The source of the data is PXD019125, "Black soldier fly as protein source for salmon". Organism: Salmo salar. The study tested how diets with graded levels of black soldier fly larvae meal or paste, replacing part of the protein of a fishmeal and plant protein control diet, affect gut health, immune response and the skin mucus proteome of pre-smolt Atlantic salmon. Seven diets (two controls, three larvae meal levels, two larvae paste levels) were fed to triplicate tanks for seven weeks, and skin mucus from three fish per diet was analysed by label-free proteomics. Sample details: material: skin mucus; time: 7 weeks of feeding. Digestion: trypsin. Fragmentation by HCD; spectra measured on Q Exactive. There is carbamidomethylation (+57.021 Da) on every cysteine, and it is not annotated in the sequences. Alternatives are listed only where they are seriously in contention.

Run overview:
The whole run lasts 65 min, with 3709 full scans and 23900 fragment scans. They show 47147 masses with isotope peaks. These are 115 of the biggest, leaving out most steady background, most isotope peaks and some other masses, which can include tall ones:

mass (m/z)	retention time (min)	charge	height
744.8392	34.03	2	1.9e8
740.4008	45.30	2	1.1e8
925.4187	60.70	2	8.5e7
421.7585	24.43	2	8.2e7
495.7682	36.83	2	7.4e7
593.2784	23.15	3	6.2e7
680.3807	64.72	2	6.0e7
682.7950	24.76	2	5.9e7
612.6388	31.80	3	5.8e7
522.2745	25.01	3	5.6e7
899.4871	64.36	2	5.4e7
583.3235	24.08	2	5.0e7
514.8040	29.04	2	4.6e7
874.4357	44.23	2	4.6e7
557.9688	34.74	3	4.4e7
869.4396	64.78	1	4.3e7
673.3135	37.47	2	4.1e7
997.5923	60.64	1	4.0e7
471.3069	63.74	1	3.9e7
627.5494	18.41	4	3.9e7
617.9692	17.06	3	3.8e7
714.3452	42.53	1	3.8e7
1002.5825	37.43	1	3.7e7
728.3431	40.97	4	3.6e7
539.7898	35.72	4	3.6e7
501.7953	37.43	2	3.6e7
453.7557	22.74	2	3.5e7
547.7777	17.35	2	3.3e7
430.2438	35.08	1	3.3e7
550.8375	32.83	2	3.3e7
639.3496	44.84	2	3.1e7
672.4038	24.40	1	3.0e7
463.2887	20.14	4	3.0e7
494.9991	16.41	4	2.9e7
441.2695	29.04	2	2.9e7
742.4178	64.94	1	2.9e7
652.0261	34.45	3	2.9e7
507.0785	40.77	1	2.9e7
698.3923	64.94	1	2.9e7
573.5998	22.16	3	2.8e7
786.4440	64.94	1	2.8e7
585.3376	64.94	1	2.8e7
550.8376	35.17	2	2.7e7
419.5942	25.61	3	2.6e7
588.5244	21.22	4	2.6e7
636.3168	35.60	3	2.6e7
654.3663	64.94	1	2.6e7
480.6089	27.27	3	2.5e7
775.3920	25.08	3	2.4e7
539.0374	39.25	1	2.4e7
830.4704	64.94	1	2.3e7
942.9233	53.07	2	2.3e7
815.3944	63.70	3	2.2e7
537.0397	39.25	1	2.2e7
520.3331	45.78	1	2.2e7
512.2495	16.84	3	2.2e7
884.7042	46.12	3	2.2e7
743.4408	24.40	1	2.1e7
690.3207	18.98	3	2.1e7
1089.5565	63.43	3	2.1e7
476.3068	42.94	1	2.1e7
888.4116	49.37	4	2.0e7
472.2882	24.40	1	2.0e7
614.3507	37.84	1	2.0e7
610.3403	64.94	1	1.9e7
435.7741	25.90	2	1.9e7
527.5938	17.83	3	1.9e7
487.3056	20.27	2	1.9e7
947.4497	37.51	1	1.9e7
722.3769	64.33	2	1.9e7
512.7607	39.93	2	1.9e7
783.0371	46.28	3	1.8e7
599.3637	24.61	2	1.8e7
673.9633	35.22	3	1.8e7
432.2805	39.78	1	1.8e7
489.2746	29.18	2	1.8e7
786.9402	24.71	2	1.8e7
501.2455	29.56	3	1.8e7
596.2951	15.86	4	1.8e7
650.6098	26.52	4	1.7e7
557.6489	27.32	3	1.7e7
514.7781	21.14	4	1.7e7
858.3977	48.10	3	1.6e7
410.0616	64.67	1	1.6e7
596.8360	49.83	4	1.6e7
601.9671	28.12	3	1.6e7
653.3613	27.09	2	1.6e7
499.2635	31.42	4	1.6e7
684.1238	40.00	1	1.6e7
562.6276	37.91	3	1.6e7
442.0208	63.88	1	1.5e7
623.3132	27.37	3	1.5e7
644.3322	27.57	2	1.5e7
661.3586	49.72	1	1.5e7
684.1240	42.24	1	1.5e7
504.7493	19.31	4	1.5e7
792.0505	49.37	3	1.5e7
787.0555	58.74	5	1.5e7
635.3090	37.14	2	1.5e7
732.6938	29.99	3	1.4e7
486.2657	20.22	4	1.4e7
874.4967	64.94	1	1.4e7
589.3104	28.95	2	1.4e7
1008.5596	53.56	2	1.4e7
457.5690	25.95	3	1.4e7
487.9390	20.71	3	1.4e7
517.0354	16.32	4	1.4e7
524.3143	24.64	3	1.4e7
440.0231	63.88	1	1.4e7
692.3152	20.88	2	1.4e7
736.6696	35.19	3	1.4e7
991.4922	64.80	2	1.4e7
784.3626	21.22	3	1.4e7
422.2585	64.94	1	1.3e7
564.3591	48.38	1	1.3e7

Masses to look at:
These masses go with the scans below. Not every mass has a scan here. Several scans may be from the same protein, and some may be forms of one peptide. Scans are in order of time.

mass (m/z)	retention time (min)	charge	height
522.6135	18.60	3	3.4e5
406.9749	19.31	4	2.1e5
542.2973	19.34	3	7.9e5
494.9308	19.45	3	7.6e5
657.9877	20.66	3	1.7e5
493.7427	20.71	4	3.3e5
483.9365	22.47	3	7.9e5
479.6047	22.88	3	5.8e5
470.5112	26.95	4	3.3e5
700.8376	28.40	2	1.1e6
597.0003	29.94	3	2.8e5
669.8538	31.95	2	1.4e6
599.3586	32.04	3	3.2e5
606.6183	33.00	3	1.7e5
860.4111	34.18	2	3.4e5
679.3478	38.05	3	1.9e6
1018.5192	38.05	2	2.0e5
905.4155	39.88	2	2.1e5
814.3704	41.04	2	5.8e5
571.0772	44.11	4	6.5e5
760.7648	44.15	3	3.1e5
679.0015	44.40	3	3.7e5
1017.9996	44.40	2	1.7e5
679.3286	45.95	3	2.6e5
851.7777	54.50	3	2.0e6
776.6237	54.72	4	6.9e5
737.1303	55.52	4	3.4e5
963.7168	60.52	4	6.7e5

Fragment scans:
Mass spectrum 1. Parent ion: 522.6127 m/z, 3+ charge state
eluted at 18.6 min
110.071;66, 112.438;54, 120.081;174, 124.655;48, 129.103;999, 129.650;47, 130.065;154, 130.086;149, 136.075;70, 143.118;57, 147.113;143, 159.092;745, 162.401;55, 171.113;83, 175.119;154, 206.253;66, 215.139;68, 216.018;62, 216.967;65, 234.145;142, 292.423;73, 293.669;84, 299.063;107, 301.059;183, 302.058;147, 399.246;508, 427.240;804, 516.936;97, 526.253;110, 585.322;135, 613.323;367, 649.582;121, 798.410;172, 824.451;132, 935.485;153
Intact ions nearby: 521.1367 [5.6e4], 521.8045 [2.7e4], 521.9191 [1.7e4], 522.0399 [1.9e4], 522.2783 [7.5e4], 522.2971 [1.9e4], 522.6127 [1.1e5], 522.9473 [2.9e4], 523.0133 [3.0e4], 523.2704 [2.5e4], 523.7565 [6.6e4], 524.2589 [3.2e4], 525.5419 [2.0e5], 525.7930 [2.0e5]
Fragment assignments: 129.103 -> y1-H2O | 130.086 -> y1-NH3 | 136.075 -> imm(Y) | 143.118 -> int GL-CO | 147.113 -> y1 | 159.092 -> imm(W) | 171.113 -> int GL | 234.145 -> y2 | 399.246 -> a4 | 427.240 -> b4 | 526.253 -> y4 | 613.323 -> b5 | 798.410 -> b7 | 824.451 -> y7 | 935.485 -> y8-NH3
Proposed peptide: RAQAWQGLKEYSK at M+1 (99%)
Protein: Peptidyl-prolyl cis-trans isomerase D (PPID, B5X5H7)

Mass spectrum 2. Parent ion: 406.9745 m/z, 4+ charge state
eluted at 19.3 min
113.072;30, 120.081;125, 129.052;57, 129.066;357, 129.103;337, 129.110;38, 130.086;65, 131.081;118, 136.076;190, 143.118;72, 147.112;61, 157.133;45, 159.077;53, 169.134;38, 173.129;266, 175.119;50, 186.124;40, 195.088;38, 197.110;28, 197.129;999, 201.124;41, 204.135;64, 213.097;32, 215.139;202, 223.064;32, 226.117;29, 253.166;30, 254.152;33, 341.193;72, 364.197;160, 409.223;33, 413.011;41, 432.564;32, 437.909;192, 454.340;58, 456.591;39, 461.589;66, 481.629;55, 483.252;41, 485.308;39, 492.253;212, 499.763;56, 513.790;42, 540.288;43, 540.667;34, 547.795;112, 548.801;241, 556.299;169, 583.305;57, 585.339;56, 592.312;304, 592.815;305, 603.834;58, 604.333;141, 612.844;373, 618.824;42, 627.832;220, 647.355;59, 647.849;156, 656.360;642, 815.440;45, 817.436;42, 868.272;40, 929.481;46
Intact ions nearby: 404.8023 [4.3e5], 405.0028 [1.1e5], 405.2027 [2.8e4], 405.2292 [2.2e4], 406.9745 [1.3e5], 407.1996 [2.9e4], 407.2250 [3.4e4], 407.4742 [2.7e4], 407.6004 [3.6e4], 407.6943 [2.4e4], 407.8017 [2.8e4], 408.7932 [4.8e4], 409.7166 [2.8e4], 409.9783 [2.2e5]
Fragment assignments: 129.103 -> y1-H2O | 130.086 -> y1-NH3 | 147.112 -> y1 | 186.124 -> y2-H2O | 204.135 -> y2 | 215.139 -> a2 | 341.193 -> y3 | 364.197 -> y6 2+ | 437.909 -> y11 3+ | 461.589 -> y12 3+ | 499.763 -> y8 2+ | 547.795 -> y9-NH3 2+ | 556.299 -> y9 2+ | 603.834 -> y10-H2O 2+ | 604.333 -> y10-NH3 2+ | 612.844 -> y10 2+ | 647.355 -> y11-H2O 2+ | 647.849 -> y11-NH3 2+ | 656.360 -> y11 2+
Proposed peptide: EIASLIRDTERHGK (99%)
Protein: Macrophage-capping protein (LOC106608675, A0A1S3SD32)

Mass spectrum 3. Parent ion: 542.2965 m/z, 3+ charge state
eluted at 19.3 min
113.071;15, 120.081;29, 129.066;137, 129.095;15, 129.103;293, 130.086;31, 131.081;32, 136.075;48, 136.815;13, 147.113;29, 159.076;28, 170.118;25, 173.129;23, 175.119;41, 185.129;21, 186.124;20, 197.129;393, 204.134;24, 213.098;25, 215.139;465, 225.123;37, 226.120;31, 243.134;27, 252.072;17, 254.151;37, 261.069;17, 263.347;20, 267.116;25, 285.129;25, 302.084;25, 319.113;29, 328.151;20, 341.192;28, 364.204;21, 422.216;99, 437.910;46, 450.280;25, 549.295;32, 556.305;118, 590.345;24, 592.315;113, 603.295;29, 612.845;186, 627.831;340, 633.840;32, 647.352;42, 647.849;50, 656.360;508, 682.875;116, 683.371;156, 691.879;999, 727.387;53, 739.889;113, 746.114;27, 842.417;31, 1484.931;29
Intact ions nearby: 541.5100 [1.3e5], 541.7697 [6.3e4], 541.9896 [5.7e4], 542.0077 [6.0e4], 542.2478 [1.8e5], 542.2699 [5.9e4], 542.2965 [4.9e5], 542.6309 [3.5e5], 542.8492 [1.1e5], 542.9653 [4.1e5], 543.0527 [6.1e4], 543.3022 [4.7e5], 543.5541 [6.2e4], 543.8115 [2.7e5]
Same neutral mass as scan 2, at another charge and at about the same time. Recurring here: scan 2's y1, y2, y3, y9 2+, y10 2+, y11 2+ and y11 3+.
Fragment assignments: 129.103 -> y1-H2O | 130.086 -> y1-NH3 | 131.081 -> int AS-CO | 147.113 -> y1 | 159.076 -> int AS | 185.129 -> int IA | 186.124 -> y2-H2O | 204.134 -> y2 | 215.139 -> a2 | 225.123 -> b2-H2O | 243.134 -> b2 | 341.192 -> y3 | 437.910 -> y11 3+ | 556.305 -> y9 2+ | 612.845 -> y10 2+ | 633.840 -> b11-H2O 2+ | 647.352 -> y11-H2O 2+ | 647.849 -> y11-NH3 2+ | 656.360 -> y11 2+ | 682.875 -> y12-H2O 2+ | 683.371 -> y12-NH3 2+ | 691.879 -> y12 2+ | 727.387 -> y6 | 739.889 -> b13 2+ | 842.417 -> y7
Proposed peptide: EIASLIRDTERHGK (99%)
Protein: Macrophage-capping protein (LOC106608675, A0A1S3SD32)

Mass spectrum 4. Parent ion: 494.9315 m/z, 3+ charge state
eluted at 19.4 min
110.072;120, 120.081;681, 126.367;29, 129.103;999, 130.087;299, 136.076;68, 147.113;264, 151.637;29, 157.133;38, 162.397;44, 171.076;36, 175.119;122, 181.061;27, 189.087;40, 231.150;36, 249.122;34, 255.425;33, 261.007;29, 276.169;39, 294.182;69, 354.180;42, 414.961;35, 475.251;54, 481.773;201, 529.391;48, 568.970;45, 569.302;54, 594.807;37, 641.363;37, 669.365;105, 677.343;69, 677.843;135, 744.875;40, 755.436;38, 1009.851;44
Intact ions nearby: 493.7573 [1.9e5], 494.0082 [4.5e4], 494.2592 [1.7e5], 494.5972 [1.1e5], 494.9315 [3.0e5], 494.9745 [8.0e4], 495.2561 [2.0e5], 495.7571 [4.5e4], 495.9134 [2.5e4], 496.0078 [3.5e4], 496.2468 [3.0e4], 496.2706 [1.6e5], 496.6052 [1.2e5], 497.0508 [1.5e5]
Fragment assignments: 120.081 -> imm(F) | 129.103 -> y1-H2O | 130.087 -> y1-NH3 | 147.113 -> y1 | 249.122 -> int TF | 276.169 -> b2 | 294.182 -> y2 | 475.251 -> y4-NH3 | 481.773 -> y8 2+ | 594.807 -> b10 2+ | 677.343 -> y11 2+ | 677.843 -> y11 2+ 13C
Proposed peptide: KFEDVRNTPTFK at M+1 (85%); or something else (15%)
Protein: Tumor protein D52 (TPD52, B5XCG6)

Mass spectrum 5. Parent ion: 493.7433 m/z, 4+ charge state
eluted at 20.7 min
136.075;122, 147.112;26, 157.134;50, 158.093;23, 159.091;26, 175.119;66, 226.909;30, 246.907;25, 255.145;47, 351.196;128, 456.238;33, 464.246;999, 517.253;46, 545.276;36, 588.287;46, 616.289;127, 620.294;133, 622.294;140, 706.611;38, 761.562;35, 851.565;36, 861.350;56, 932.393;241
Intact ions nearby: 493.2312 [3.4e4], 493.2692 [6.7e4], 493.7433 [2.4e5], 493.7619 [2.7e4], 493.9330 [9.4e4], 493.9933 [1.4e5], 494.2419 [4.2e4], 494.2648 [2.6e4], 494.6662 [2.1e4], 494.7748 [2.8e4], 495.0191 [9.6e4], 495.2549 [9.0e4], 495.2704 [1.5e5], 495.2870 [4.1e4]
Fragment assignments: 157.134 -> a2 | 158.093 -> y1-NH3 | 175.119 -> y1 | 255.145 -> y2-NH3 | 351.196 -> y6 2+ | 464.246 -> y8 2+ | 616.289 -> b5 | 620.294 -> y17 3+ | 622.294 -> y12 2+
Proposed peptide: LACRDIGGSDPERMAAPR (90%)
Protein: Aminopeptidase W07G4.4 (LOC106580446, A0A1S3NP26)

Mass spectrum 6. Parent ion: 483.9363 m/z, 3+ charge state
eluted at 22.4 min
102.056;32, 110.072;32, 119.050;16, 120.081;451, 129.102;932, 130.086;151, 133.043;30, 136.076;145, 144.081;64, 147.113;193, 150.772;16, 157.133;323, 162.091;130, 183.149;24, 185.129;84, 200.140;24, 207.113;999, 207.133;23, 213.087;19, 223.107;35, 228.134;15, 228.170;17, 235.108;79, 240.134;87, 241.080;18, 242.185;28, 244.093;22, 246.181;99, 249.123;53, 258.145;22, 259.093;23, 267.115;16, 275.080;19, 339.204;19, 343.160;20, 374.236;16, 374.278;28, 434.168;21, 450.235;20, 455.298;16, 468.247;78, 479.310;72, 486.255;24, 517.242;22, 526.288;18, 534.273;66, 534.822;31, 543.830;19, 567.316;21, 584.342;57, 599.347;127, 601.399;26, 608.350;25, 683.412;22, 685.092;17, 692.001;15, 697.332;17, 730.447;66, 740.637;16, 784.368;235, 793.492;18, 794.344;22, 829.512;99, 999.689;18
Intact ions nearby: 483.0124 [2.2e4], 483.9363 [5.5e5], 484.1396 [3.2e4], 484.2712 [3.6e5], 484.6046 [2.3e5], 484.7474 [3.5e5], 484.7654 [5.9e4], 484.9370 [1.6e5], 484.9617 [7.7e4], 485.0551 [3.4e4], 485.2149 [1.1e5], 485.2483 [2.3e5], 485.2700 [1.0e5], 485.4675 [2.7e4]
Fragment assignments: 102.056 -> imm(E) | 120.081 -> imm(F) | 129.102 -> y1-H2O | 130.086 -> y1-NH3 | 147.113 -> y1 | 200.140 -> int NL-CO | 207.113 -> a2 | 228.134 -> int NL | 228.170 -> y2-H2O | 235.108 -> b2 | 240.134 -> int EK-H2O | 241.080 -> int EE-H2O | 242.185 -> int LK | 244.093 -> int EN | 246.181 -> y2 | 258.145 -> int EK | 259.093 -> int EE | 343.160 -> int VEN | 374.278 -> y3 | 455.298 -> int NLKV | 479.310 -> y8 2+ | 486.255 -> int EEKV | 534.822 -> y9-H2O 2+ | 543.830 -> y9 2+ | 599.347 -> y10-H2O 2+ | 601.399 -> y5 | 608.350 -> y10 2+ | 730.447 -> y6 | 829.512 -> y7
Proposed peptide: SFEEKVENLKVK (99%)
Protein: a variant or close relative of Tumor protein D52 (TPD52, B5XCG6)

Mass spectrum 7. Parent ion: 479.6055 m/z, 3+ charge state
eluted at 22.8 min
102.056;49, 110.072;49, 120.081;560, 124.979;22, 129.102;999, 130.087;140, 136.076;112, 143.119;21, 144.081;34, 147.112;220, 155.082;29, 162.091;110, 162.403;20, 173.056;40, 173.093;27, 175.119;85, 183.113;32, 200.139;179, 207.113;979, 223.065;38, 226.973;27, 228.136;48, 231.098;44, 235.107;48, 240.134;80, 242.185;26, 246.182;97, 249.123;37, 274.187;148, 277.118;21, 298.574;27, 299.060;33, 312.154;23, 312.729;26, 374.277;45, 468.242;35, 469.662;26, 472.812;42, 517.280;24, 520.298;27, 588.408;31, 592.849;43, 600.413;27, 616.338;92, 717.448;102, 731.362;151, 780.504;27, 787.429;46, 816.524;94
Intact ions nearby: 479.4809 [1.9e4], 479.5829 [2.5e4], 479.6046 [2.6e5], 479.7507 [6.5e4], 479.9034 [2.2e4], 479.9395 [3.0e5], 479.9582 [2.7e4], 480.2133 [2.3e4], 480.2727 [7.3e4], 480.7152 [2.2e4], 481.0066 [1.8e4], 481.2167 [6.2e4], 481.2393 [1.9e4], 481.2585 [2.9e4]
Fragment assignments: 102.056 -> imm(E) | 120.081 -> imm(F) | 129.102 -> y1-H2O | 130.087 -> y1-NH3 | 147.112 -> y1 | 207.113 -> a2 | 231.098 -> int ET | 235.107 -> b2 | 242.185 -> int LK | 246.182 -> y2 | 249.123 -> int FE-CO | 277.118 -> int FE | 374.277 -> y3 | 472.812 -> y8 2+ | 588.408 -> y5 | 592.849 -> y10-H2O 2+ | 717.448 -> y6 | 816.524 -> y7
Proposed peptide: SFEEKVETLKVK (99%)
Protein: Tumor protein D52 (TPD52, B5XCG6)

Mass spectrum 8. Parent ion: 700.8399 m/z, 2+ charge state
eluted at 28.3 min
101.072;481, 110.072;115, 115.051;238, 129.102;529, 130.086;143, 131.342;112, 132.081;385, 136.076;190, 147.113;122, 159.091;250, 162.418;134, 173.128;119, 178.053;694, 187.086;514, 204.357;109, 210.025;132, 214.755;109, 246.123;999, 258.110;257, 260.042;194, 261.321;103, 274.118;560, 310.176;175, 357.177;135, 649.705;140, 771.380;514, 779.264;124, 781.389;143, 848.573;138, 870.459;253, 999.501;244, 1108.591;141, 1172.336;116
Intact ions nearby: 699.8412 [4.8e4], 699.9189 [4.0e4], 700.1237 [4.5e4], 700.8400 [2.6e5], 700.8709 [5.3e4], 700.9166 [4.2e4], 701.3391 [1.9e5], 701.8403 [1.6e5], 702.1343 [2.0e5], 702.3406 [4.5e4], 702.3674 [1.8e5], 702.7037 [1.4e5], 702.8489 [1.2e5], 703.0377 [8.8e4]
Fragment assignments: 101.072 -> imm(Q) | 129.102 -> y1-H2O | 130.086 -> y1-NH3 | 136.076 -> imm(Y) | 147.113 -> y1 | 159.091 -> imm(W) | 246.123 -> a2 | 258.110 -> int QE | 274.118 -> b2 | 310.176 -> y2 | 357.177 -> int QEV | 771.380 -> y7 | 870.459 -> y8 | 999.501 -> y9
Proposed peptide: SWQEVTTSTAYK (99%)
Protein: Tumor protein D52 (TPD52, B5XCG6)

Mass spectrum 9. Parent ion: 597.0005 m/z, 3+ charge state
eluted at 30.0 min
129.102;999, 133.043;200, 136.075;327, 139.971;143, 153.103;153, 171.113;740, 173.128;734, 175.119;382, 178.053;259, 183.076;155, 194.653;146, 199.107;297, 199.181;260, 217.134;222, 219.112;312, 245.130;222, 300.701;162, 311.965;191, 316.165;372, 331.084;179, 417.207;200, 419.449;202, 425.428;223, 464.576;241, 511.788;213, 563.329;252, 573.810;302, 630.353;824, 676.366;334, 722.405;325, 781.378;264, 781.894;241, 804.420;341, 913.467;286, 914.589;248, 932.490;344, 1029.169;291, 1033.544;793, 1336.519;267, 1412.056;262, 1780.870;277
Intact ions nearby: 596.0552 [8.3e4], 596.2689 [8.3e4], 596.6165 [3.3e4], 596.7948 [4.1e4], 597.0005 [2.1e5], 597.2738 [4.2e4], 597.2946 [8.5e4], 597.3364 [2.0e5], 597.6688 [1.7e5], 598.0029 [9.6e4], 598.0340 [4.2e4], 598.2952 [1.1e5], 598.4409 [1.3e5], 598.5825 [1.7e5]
Fragment assignments: 171.113 -> a2 | 175.119 -> y1 | 199.107 -> b2 | 316.165 -> int PFA | 417.207 -> b4 | 573.810 -> y9 2+ | 630.353 -> y10 2+ | 676.366 -> y5 | 722.405 -> y12 2+ | 804.420 -> y6 | 932.490 -> y7 | 1033.544 -> y8
Proposed peptide: TPFAIIITQQHQVHR (99%)
Protein: Nuclear receptor coactivator 5 isoform X1 (ncoa5, A0ABM3DQ68)

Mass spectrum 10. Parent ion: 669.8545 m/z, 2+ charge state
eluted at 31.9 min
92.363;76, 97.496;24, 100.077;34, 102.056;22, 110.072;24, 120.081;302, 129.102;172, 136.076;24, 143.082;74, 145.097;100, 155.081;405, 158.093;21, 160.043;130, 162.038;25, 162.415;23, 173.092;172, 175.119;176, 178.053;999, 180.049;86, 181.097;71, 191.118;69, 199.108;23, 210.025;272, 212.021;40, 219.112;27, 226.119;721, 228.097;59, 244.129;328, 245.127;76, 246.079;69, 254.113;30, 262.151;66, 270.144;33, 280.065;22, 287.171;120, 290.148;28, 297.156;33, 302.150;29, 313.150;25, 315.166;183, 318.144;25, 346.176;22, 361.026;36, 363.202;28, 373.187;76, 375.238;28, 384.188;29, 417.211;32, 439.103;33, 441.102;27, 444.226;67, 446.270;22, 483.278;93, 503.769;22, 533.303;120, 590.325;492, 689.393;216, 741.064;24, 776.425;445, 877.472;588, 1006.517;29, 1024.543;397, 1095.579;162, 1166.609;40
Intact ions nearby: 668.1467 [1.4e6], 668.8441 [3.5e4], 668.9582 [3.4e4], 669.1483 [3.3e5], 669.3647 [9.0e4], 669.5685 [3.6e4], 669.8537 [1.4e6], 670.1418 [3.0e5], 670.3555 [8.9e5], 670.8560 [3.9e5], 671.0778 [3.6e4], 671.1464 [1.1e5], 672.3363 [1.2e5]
Fragment assignments: 120.081 -> imm(F) | 143.082 -> int AA | 145.097 -> a2 | 155.081 -> b2-H2O | 158.093 -> y1-NH3 | 173.092 -> b2 | 175.119 -> y1 | 191.118 -> int AF-CO | 219.112 -> int AF | 226.119 -> b3-H2O | 244.129 -> b3 | 245.127 -> y2-NH3 | 262.151 -> y2 | 287.171 -> a4 | 290.148 -> int AAF | 297.156 -> b4-H2O | 315.166 -> b4 | 375.238 -> y3 | 444.226 -> b5-H2O | 446.270 -> y4 | 503.769 -> y10-H2O 2+ | 533.303 -> y5 | 590.325 -> y6 | 689.393 -> y7 | 776.425 -> y8 | 877.472 -> y9 | 1024.543 -> y10 | 1095.579 -> y11 | 1166.609 -> y12
Proposed peptide: ATAAFTSVGSAISR (99%)
Protein: Tumor protein D52 (TPD52, B5XCG6)

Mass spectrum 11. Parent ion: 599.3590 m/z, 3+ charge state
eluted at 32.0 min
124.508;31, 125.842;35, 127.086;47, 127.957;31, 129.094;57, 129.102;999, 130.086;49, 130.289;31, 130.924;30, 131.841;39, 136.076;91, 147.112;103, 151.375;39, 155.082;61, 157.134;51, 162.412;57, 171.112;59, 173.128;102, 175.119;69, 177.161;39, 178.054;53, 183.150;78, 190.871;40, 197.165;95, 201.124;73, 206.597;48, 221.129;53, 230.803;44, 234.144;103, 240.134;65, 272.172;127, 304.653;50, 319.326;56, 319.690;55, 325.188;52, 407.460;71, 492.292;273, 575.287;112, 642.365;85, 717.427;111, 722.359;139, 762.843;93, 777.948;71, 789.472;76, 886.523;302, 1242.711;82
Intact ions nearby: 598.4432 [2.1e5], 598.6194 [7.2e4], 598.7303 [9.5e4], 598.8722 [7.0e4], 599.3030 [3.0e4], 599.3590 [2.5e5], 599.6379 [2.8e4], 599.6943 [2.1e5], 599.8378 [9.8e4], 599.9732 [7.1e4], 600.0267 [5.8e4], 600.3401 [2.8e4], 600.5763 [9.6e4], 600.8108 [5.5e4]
Fragment assignments: 129.102 -> y1-H2O | 130.086 -> y1-NH3 | 147.112 -> y1 | 234.144 -> y2 | 642.365 -> y11 2+ | 717.427 -> y6 | 777.948 -> y14 2+
Proposed peptide: KLGITPLNELKQNLSK (45%); or KLGITPLNELKQNISK (45%)
I/L variants: identical fragment masses.
Protein: Tumor protein D52 (TPD52, B5XCG6)

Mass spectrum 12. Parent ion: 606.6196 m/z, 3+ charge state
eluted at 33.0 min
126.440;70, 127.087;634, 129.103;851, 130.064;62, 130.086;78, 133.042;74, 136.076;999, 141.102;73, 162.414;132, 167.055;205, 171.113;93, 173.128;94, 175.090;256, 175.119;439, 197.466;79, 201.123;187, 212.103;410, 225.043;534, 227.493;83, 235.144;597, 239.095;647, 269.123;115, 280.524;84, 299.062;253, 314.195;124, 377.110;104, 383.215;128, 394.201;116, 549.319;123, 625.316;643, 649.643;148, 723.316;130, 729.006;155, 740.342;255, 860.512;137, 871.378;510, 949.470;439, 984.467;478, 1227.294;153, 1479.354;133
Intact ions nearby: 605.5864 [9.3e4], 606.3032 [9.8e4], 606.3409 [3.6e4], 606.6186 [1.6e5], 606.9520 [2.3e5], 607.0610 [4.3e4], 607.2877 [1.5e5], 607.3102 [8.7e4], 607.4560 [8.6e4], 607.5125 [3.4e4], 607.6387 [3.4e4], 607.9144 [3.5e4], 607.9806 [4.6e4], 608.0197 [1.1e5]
Fragment assignments: 136.076 -> imm(Y) | 175.090 -> a2 | 175.119 -> y1 | 269.123 -> int GPN | 383.215 -> y3 | 625.316 -> y6 | 723.316 -> y7-NH3 | 740.342 -> y7 | 871.378 -> y8 | 984.467 -> y9
Proposed peptide: AMGPNYSIIMDNGAAHR (90%)
Protein: a variant or close relative of Aminopeptidase W07G4.4 (LOC106580446, A0A1S3NP26)

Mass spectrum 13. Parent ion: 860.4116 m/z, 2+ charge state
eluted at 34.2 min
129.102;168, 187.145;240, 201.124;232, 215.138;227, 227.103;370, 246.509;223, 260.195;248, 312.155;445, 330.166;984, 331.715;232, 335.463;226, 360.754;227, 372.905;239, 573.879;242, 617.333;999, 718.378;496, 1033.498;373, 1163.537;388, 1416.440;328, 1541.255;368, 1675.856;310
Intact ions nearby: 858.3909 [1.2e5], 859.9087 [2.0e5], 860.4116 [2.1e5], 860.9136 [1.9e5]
Fragment assignments: 129.102 -> y1-H2O | 187.145 -> a2 | 215.138 -> b2 | 227.103 -> int PE | 260.195 -> y2 | 312.155 -> b3-H2O | 330.166 -> b3 | 617.333 -> y5 | 718.378 -> y6 | 1033.498 -> y9
Proposed peptide: ITDINEGEETPEMLK at M+1 (90%)
Protein: Macrophage-capping protein (LOC106608675, A0A1S3SD32)

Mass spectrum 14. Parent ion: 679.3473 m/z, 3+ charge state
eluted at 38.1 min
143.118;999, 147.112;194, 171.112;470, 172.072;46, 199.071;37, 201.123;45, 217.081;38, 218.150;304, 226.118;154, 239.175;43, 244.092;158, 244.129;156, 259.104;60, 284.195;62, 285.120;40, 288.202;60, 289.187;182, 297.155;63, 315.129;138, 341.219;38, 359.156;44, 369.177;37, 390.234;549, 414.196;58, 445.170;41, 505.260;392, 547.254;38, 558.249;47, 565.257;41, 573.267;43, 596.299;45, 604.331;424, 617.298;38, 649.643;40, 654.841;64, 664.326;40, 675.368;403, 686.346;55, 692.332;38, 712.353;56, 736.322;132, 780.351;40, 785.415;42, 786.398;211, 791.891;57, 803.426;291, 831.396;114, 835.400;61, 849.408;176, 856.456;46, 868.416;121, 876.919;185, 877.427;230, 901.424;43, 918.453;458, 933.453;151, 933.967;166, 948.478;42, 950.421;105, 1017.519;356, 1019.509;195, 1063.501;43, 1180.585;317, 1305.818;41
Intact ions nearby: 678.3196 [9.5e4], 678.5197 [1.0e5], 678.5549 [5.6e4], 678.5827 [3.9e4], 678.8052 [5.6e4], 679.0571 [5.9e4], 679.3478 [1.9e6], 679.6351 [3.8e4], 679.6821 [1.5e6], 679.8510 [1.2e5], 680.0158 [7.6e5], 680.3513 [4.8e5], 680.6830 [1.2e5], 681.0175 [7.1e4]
Fragment assignments: 143.118 -> a2 | 147.112 -> y1 | 171.112 -> b2 | 172.072 -> int GN | 199.071 -> int DT-H2O | 201.123 -> y2-NH3 | 217.081 -> int DT | 218.150 -> y2 | 244.092 -> int DQ | 244.129 -> y5-H2O 2+ | 259.104 -> int GNS | 284.195 -> b3 | 289.187 -> y3 | 315.129 -> int DQA | 341.219 -> b4 | 359.156 -> int DTAA | 390.234 -> y4 | 414.196 -> int VDQA | 505.260 -> y5 | 596.299 -> b7-NH3 | 604.331 -> y6 | 617.298 -> b12 2+ | 654.841 -> y12 2+ | 675.368 -> y7 | 712.353 -> y13 2+ | 785.415 -> y8-H2O | 786.398 -> y8-NH3 | 803.426 -> y8 | 856.456 -> b9 | 868.416 -> y17-NH3 2+ | 876.919 -> y17 2+ | 877.427 -> y17 2+ 13C | 901.424 -> y9-NH3 | 918.453 -> y9 | 933.453 -> y18 2+ | 1017.519 -> y10 | 1019.509 -> b10 | 1180.585 -> y11
Proposed peptide: GILGNSADKYVDQAVDTAAK (99%)
Protein: Uncharacterized protein (LOC106576710, A0A1S3N213)

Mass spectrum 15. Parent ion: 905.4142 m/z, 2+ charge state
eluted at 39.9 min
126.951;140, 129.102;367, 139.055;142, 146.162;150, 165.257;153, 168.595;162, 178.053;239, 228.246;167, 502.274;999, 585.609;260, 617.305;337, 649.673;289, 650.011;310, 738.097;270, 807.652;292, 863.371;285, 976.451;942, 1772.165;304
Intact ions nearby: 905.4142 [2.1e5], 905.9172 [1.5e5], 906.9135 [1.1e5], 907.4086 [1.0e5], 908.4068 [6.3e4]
Fragment assignments: 502.274 -> y5 | 617.305 -> y6 | 863.371 -> y8 | 976.451 -> y9
Proposed peptide: AMGPNYSIIMDN[+0.9840]GAAQR (90%)
Protein: Aminopeptidase W07G4.4 (LOC106580446, A0A1S3NP26)

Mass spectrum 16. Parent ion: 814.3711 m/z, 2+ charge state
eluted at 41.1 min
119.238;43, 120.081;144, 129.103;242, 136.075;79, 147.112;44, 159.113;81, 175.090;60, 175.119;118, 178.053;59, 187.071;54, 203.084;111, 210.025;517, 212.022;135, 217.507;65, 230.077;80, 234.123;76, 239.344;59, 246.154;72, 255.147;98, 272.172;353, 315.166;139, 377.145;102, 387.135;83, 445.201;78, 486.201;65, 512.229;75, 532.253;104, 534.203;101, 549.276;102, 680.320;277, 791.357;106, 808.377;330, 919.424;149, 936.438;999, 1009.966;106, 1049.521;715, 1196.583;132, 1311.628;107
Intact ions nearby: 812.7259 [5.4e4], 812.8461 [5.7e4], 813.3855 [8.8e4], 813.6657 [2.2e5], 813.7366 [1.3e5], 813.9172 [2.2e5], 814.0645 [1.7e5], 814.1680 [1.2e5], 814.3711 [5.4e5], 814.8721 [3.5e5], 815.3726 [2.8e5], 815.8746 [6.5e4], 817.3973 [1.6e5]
Fragment assignments: 120.081 -> imm(F) | 136.075 -> imm(Y) | 175.090 -> a2 | 175.119 -> y1 | 187.071 -> int AD | 203.084 -> b2 | 230.077 -> int DN | 255.147 -> y2-NH3 | 272.172 -> y2 | 377.145 -> int DNF | 532.253 -> y4-NH3 | 549.276 -> y4 | 680.320 -> y5 | 791.357 -> y6-NH3 | 808.377 -> y6 | 936.438 -> y7 | 1049.521 -> y8 | 1196.583 -> y9
Proposed peptide: MADNFIQQMNYPR (99%)
Protein: Macrophage-capping protein (LOC106608675, A0A1S3SD32)

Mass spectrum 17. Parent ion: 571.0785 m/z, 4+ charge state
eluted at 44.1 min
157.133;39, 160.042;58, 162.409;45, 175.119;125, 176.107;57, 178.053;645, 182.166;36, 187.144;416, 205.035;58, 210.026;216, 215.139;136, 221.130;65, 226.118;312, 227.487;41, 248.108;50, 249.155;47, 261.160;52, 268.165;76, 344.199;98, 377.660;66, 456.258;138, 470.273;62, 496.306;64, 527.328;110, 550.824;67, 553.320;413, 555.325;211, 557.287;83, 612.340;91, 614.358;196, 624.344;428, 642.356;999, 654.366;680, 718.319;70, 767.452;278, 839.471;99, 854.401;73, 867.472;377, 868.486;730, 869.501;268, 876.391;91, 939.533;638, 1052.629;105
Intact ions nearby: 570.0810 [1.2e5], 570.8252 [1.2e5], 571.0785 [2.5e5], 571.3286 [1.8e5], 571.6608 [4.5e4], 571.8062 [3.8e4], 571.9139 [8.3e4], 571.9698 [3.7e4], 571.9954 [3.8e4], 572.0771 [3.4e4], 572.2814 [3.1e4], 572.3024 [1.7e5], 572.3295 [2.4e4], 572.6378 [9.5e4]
Fragment assignments: 175.119 -> y1 | 187.144 -> int TI-CO | 215.139 -> int TI | 226.118 -> int PQ | 261.160 -> int LF | 456.258 -> b4 | 470.273 -> y9 2+ | 496.306 -> y4 | 527.328 -> a5 | 553.320 -> y5 | 555.325 -> b5 | 614.358 -> a6 | 624.344 -> b6-H2O | 642.356 -> b6 | 654.366 -> y6 | 767.452 -> y7 | 839.471 -> a8 | 867.472 -> b8 | 868.486 -> y8 | 939.533 -> y9 | 1052.629 -> y10
Proposed peptide: AVREVSPQLFTIATLTGHAIR at M+1 (99%)
Protein: Aminopeptidase W07G4.4 (LOC106580446, A0A1S3NP26)

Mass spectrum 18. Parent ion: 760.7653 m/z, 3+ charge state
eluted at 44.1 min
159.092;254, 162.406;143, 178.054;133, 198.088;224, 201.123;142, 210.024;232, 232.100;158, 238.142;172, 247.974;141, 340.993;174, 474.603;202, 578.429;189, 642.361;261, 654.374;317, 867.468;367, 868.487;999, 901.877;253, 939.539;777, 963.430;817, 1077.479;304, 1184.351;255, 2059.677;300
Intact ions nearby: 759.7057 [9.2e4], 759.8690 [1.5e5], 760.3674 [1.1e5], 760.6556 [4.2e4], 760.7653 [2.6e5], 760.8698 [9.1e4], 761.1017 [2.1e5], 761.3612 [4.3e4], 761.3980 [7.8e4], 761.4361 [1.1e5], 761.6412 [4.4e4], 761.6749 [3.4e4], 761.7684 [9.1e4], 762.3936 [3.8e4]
Fragment assignments: 642.361 -> b6 | 654.374 -> y6 | 867.468 -> b8 | 868.487 -> y8 | 939.539 -> y9
Proposed peptide: AVREVSPQLFTIATLTGHAIR (90%)
Protein: Aminopeptidase W07G4.4 (LOC106580446, A0A1S3NP26)

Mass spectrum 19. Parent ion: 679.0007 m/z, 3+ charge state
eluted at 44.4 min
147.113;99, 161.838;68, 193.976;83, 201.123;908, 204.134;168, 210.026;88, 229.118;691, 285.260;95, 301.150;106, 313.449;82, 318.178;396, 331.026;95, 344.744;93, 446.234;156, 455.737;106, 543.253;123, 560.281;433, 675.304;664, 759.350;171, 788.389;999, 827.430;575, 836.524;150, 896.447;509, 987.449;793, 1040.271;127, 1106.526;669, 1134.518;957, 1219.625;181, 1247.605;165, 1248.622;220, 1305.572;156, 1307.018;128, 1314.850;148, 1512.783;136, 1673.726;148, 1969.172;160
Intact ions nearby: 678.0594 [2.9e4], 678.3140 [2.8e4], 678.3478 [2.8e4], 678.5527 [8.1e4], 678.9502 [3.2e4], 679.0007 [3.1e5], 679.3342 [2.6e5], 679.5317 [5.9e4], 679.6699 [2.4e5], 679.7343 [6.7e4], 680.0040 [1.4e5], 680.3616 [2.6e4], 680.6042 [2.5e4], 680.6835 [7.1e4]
Fragment assignments: 147.113 -> y1 | 201.123 -> a2 | 204.134 -> y2 | 229.118 -> b2 | 301.150 -> y3-NH3 | 318.178 -> y3 | 446.234 -> y5 | 543.253 -> y6-NH3 | 560.281 -> y6 | 675.304 -> y7 | 788.389 -> y8 | 827.430 -> b7 | 987.449 -> b8 | 1106.526 -> a9 | 1134.518 -> b9 | 1247.605 -> b10 | 1305.572 -> y12-H2O
Proposed peptide: DLLVRDDCFILDNGANGK (99%)
Protein: Macrophage-capping protein (LOC106608675, A0A1S3SD32)

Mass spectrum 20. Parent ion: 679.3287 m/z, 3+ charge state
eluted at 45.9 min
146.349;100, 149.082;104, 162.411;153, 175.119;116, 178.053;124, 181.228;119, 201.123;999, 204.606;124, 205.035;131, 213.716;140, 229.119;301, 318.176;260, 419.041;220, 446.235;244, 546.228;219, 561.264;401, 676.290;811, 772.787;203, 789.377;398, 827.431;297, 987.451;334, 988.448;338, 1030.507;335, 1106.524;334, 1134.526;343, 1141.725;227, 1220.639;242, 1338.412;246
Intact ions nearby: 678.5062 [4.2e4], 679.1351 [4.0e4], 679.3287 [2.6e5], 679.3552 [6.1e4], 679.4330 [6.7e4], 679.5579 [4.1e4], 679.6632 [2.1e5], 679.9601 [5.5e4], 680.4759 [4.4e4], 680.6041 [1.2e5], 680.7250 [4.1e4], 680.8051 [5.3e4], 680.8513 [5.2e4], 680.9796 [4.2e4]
Relative to scan 19, the neutral mass is about 0.98 Da heavier. Recurring here: that scan's b2, b7, b8, b9, y3 and y5. Moved by the same mass: scan 19's y6 to 561.264, y7 to 676.290, y8 to 789.377.
Fragment assignments: 201.123 -> a2 | 229.119 -> b2 | 318.176 -> y3 | 446.235 -> y5 | 561.264 -> y6 | 676.290 -> y7 | 789.377 -> y8 | 827.431 -> b7 | 987.451 -> b8 | 988.448 -> b8 13C | 1134.526 -> b9
Proposed peptide: DLLVRDDCFILDN[+0.9840]GANGK (98%)
Protein: Macrophage-capping protein (LOC106608675, A0A1S3SD32)

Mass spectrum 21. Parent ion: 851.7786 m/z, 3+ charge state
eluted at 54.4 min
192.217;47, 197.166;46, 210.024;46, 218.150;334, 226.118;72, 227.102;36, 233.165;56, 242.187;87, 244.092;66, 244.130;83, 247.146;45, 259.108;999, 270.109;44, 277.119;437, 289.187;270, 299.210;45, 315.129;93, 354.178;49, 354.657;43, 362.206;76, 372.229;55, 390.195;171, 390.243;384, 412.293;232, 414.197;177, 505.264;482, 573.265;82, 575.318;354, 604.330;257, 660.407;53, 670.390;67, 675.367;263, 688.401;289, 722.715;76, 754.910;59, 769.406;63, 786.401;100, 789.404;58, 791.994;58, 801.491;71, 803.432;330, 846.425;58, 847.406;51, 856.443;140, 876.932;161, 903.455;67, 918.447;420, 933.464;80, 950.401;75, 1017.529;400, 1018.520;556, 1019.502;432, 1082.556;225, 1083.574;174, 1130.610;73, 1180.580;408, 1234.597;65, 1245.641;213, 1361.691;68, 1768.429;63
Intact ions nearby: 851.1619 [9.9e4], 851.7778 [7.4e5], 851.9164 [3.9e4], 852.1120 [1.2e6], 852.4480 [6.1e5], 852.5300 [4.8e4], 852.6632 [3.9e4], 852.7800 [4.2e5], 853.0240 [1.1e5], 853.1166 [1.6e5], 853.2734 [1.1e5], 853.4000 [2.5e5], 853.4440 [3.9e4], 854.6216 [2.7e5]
Compared with scan 14, this peptide measures about 517.29 Da heavier. Recurring here: scan 14's y6, y7, y8, y9, y10, y11, y17 2+ and y18 2+. Shifted by that mass: that scan's b2 to 688.401 (b6 here), b3 to 801.491 (b7 here).
Fragment assignments: 218.150 -> y2 | 242.187 -> int LK | 244.092 -> int DQ | 244.130 -> y5-H2O 2+ | 259.108 -> b2-H2O | 277.119 -> b2 | 289.187 -> y3 | 299.210 -> int LKG | 315.129 -> int DQA | 362.206 -> a3 | 372.229 -> y4-H2O | 390.195 -> b3 | 412.293 -> int LKGI | 414.197 -> int VDQA | 505.264 -> y5 | 575.318 -> b5 | 604.330 -> y6 | 660.407 -> a6 | 670.390 -> b6-H2O | 675.367 -> y7 | 688.401 -> b6 | 786.401 -> y8-NH3 | 801.491 -> b7 | 803.432 -> y8 | 876.932 -> y17 2+ | 918.447 -> y9 | 933.464 -> y18 2+ | 1017.529 -> y10 | 1018.520 -> y20 2+ | 1082.556 -> b20 2+ | 1130.610 -> b11 | 1180.580 -> y11 | 1245.641 -> b12
Proposed peptide: [+42.0106]-SFLKGILGNSADKYVDQAVDTAAK (99%)
Protein: Uncharacterized protein (LOC106576710, A0A1S3N213)

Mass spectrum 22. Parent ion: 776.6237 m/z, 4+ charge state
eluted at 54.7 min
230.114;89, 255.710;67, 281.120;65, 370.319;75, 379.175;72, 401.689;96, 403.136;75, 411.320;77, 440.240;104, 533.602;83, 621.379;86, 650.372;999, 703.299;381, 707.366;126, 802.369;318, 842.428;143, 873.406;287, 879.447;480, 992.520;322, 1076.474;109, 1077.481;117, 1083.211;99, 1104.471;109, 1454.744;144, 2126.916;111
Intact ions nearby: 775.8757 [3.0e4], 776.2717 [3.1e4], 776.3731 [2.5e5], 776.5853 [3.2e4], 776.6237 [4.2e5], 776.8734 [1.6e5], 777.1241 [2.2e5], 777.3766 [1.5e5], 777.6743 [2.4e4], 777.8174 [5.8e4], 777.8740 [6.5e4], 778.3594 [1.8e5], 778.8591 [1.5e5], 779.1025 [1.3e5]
Fragment assignments: 230.114 -> int TQ | 401.689 -> b7 2+ | 440.240 -> y3 | 650.372 -> y5 | 703.299 -> b6 | 802.369 -> b7 | 842.428 -> y15 2+ | 873.406 -> b8 | 879.447 -> y8 | 992.520 -> y9 | 1076.474 -> a10 | 1077.481 -> a10 13C | 1104.471 -> b10 | 1454.744 -> y13
Proposed peptide: SSRDEQVACAMLATQLDSFLGGDPIQHR at M+1 (90%)
Protein: Macrophage-capping protein (LOC106608675, A0A1S3SD32)

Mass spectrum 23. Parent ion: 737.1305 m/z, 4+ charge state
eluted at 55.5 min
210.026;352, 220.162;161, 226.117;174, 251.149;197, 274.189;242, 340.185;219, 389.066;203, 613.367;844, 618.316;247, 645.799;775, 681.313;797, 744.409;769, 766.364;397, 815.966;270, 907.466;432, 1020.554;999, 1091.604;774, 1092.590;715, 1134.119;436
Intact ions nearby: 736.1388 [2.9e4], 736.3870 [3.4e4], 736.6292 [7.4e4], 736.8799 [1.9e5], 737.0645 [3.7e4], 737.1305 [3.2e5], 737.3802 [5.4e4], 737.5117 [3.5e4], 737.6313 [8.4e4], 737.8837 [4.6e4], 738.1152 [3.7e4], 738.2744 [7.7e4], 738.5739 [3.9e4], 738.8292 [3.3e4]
Fragment assignments: 251.149 -> int LH | 274.189 -> y2 | 340.185 -> int PLE | 613.367 -> y5 | 618.316 -> b17 3+ | 645.799 -> b11 2+ | 681.313 -> b12 2+ | 744.409 -> y6 | 766.364 -> b14 2+ | 907.466 -> y7 | 1020.554 -> y8 | 1091.604 -> y9
Proposed peptide: HSCYDRSTLVAALGALHALYMPLEVR at M+2 (90%)
Protein: Aminopeptidase W07G4.4 (LOC106580446, A0A1S3NP26)

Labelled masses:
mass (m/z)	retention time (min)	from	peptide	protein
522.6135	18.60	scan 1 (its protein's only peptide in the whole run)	RAQAWQGLKEYSK at M+1	PPID (rests on one peptide)
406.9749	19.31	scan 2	EIASLIRDTERHGK	Macrophage-capping protein (A0A1S3SD32)
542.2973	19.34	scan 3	EIASLIRDTERHGK	Macrophage-capping protein (A0A1S3SD32)
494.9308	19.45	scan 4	KFEDVRNTPTFK at M+1	TPD52
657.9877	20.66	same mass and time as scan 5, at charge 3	LACRDIGGSDPERMAAPR	Aminopeptidase W07G4.4 (A0A1S3NP26)
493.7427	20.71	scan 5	LACRDIGGSDPERMAAPR	Aminopeptidase W07G4.4 (A0A1S3NP26)
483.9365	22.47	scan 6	SFEEKVENLKVK	a variant or close relative of TPD52
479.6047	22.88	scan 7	SFEEKVETLKVK	TPD52
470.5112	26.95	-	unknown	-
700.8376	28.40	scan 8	SWQEVTTSTAYK	TPD52
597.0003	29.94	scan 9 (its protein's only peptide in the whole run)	TPFAIIITQQHQVHR	ncoa5 (rests on one peptide)
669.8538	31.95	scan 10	ATAAFTSVGSAISR	TPD52
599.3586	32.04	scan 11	KLGITPLNELKQNLSK (I or L uncertain)	TPD52
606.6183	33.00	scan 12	AMGPNYSIIMDNGAAHR	a variant or close relative of Aminopeptidase W07G4.4 (A0A1S3NP26)
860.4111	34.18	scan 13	ITDINEGEETPEMLK at M+1	Macrophage-capping protein (A0A1S3SD32)
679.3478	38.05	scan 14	GILGNSADKYVDQAVDTAAK	Uncharacterized protein (A0A1S3N213)
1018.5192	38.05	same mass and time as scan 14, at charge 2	GILGNSADKYVDQAVDTAAK	Uncharacterized protein (A0A1S3N213)
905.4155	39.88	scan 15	AMGPNYSIIMDN[+0.9840]GAAQR	Aminopeptidase W07G4.4 (A0A1S3NP26)
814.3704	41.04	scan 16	MADNFIQQMNYPR	Macrophage-capping protein (A0A1S3SD32)
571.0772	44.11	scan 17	AVREVSPQLFTIATLTGHAIR at M+1	Aminopeptidase W07G4.4 (A0A1S3NP26)
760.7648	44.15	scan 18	AVREVSPQLFTIATLTGHAIR	Aminopeptidase W07G4.4 (A0A1S3NP26)
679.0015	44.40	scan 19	DLLVRDDCFILDNGANGK	Macrophage-capping protein (A0A1S3SD32)
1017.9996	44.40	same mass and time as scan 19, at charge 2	DLLVRDDCFILDNGANGK	Macrophage-capping protein (A0A1S3SD32)
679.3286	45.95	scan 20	DLLVRDDCFILDN[+0.9840]GANGK	Macrophage-capping protein (A0A1S3SD32)
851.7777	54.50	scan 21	[+42.0106]-SFLKGILGNSADKYVDQAVDTAAK	Uncharacterized protein (A0A1S3N213)
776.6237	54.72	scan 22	SSRDEQVACAMLATQLDSFLGGDPIQHR at M+1	Macrophage-capping protein (A0A1S3SD32)
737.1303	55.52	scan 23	HSCYDRSTLVAALGALHALYMPLEVR at M+2	Aminopeptidase W07G4.4 (A0A1S3NP26)
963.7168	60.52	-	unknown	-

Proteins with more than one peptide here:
- Scans 2, 3, 13, 16, 19, 20 and 22: 5 peptides of Macrophage-capping protein (LOC106608675, A0A1S3SD32). These scans cover residues 85-112, 207-220, 223-237, 288-305 and 325-337 of its 362 residues.
- Scans 4, 6, 7, 8, 10 and 11: 6 peptides of Tumor protein D52 (TPD52, B5XCG6) or of its close relatives.
- Scans 5, 12, 15, 17, 18 and 23: 5 peptides of Aminopeptidase W07G4.4 (LOC106580446, A0A1S3NP26) or of its close relatives.
- Scans 14 and 21: 2 peptides of Uncharacterized protein (LOC106576710, A0A1S3N213). These scans cover residues 2-25 of its 129 residues.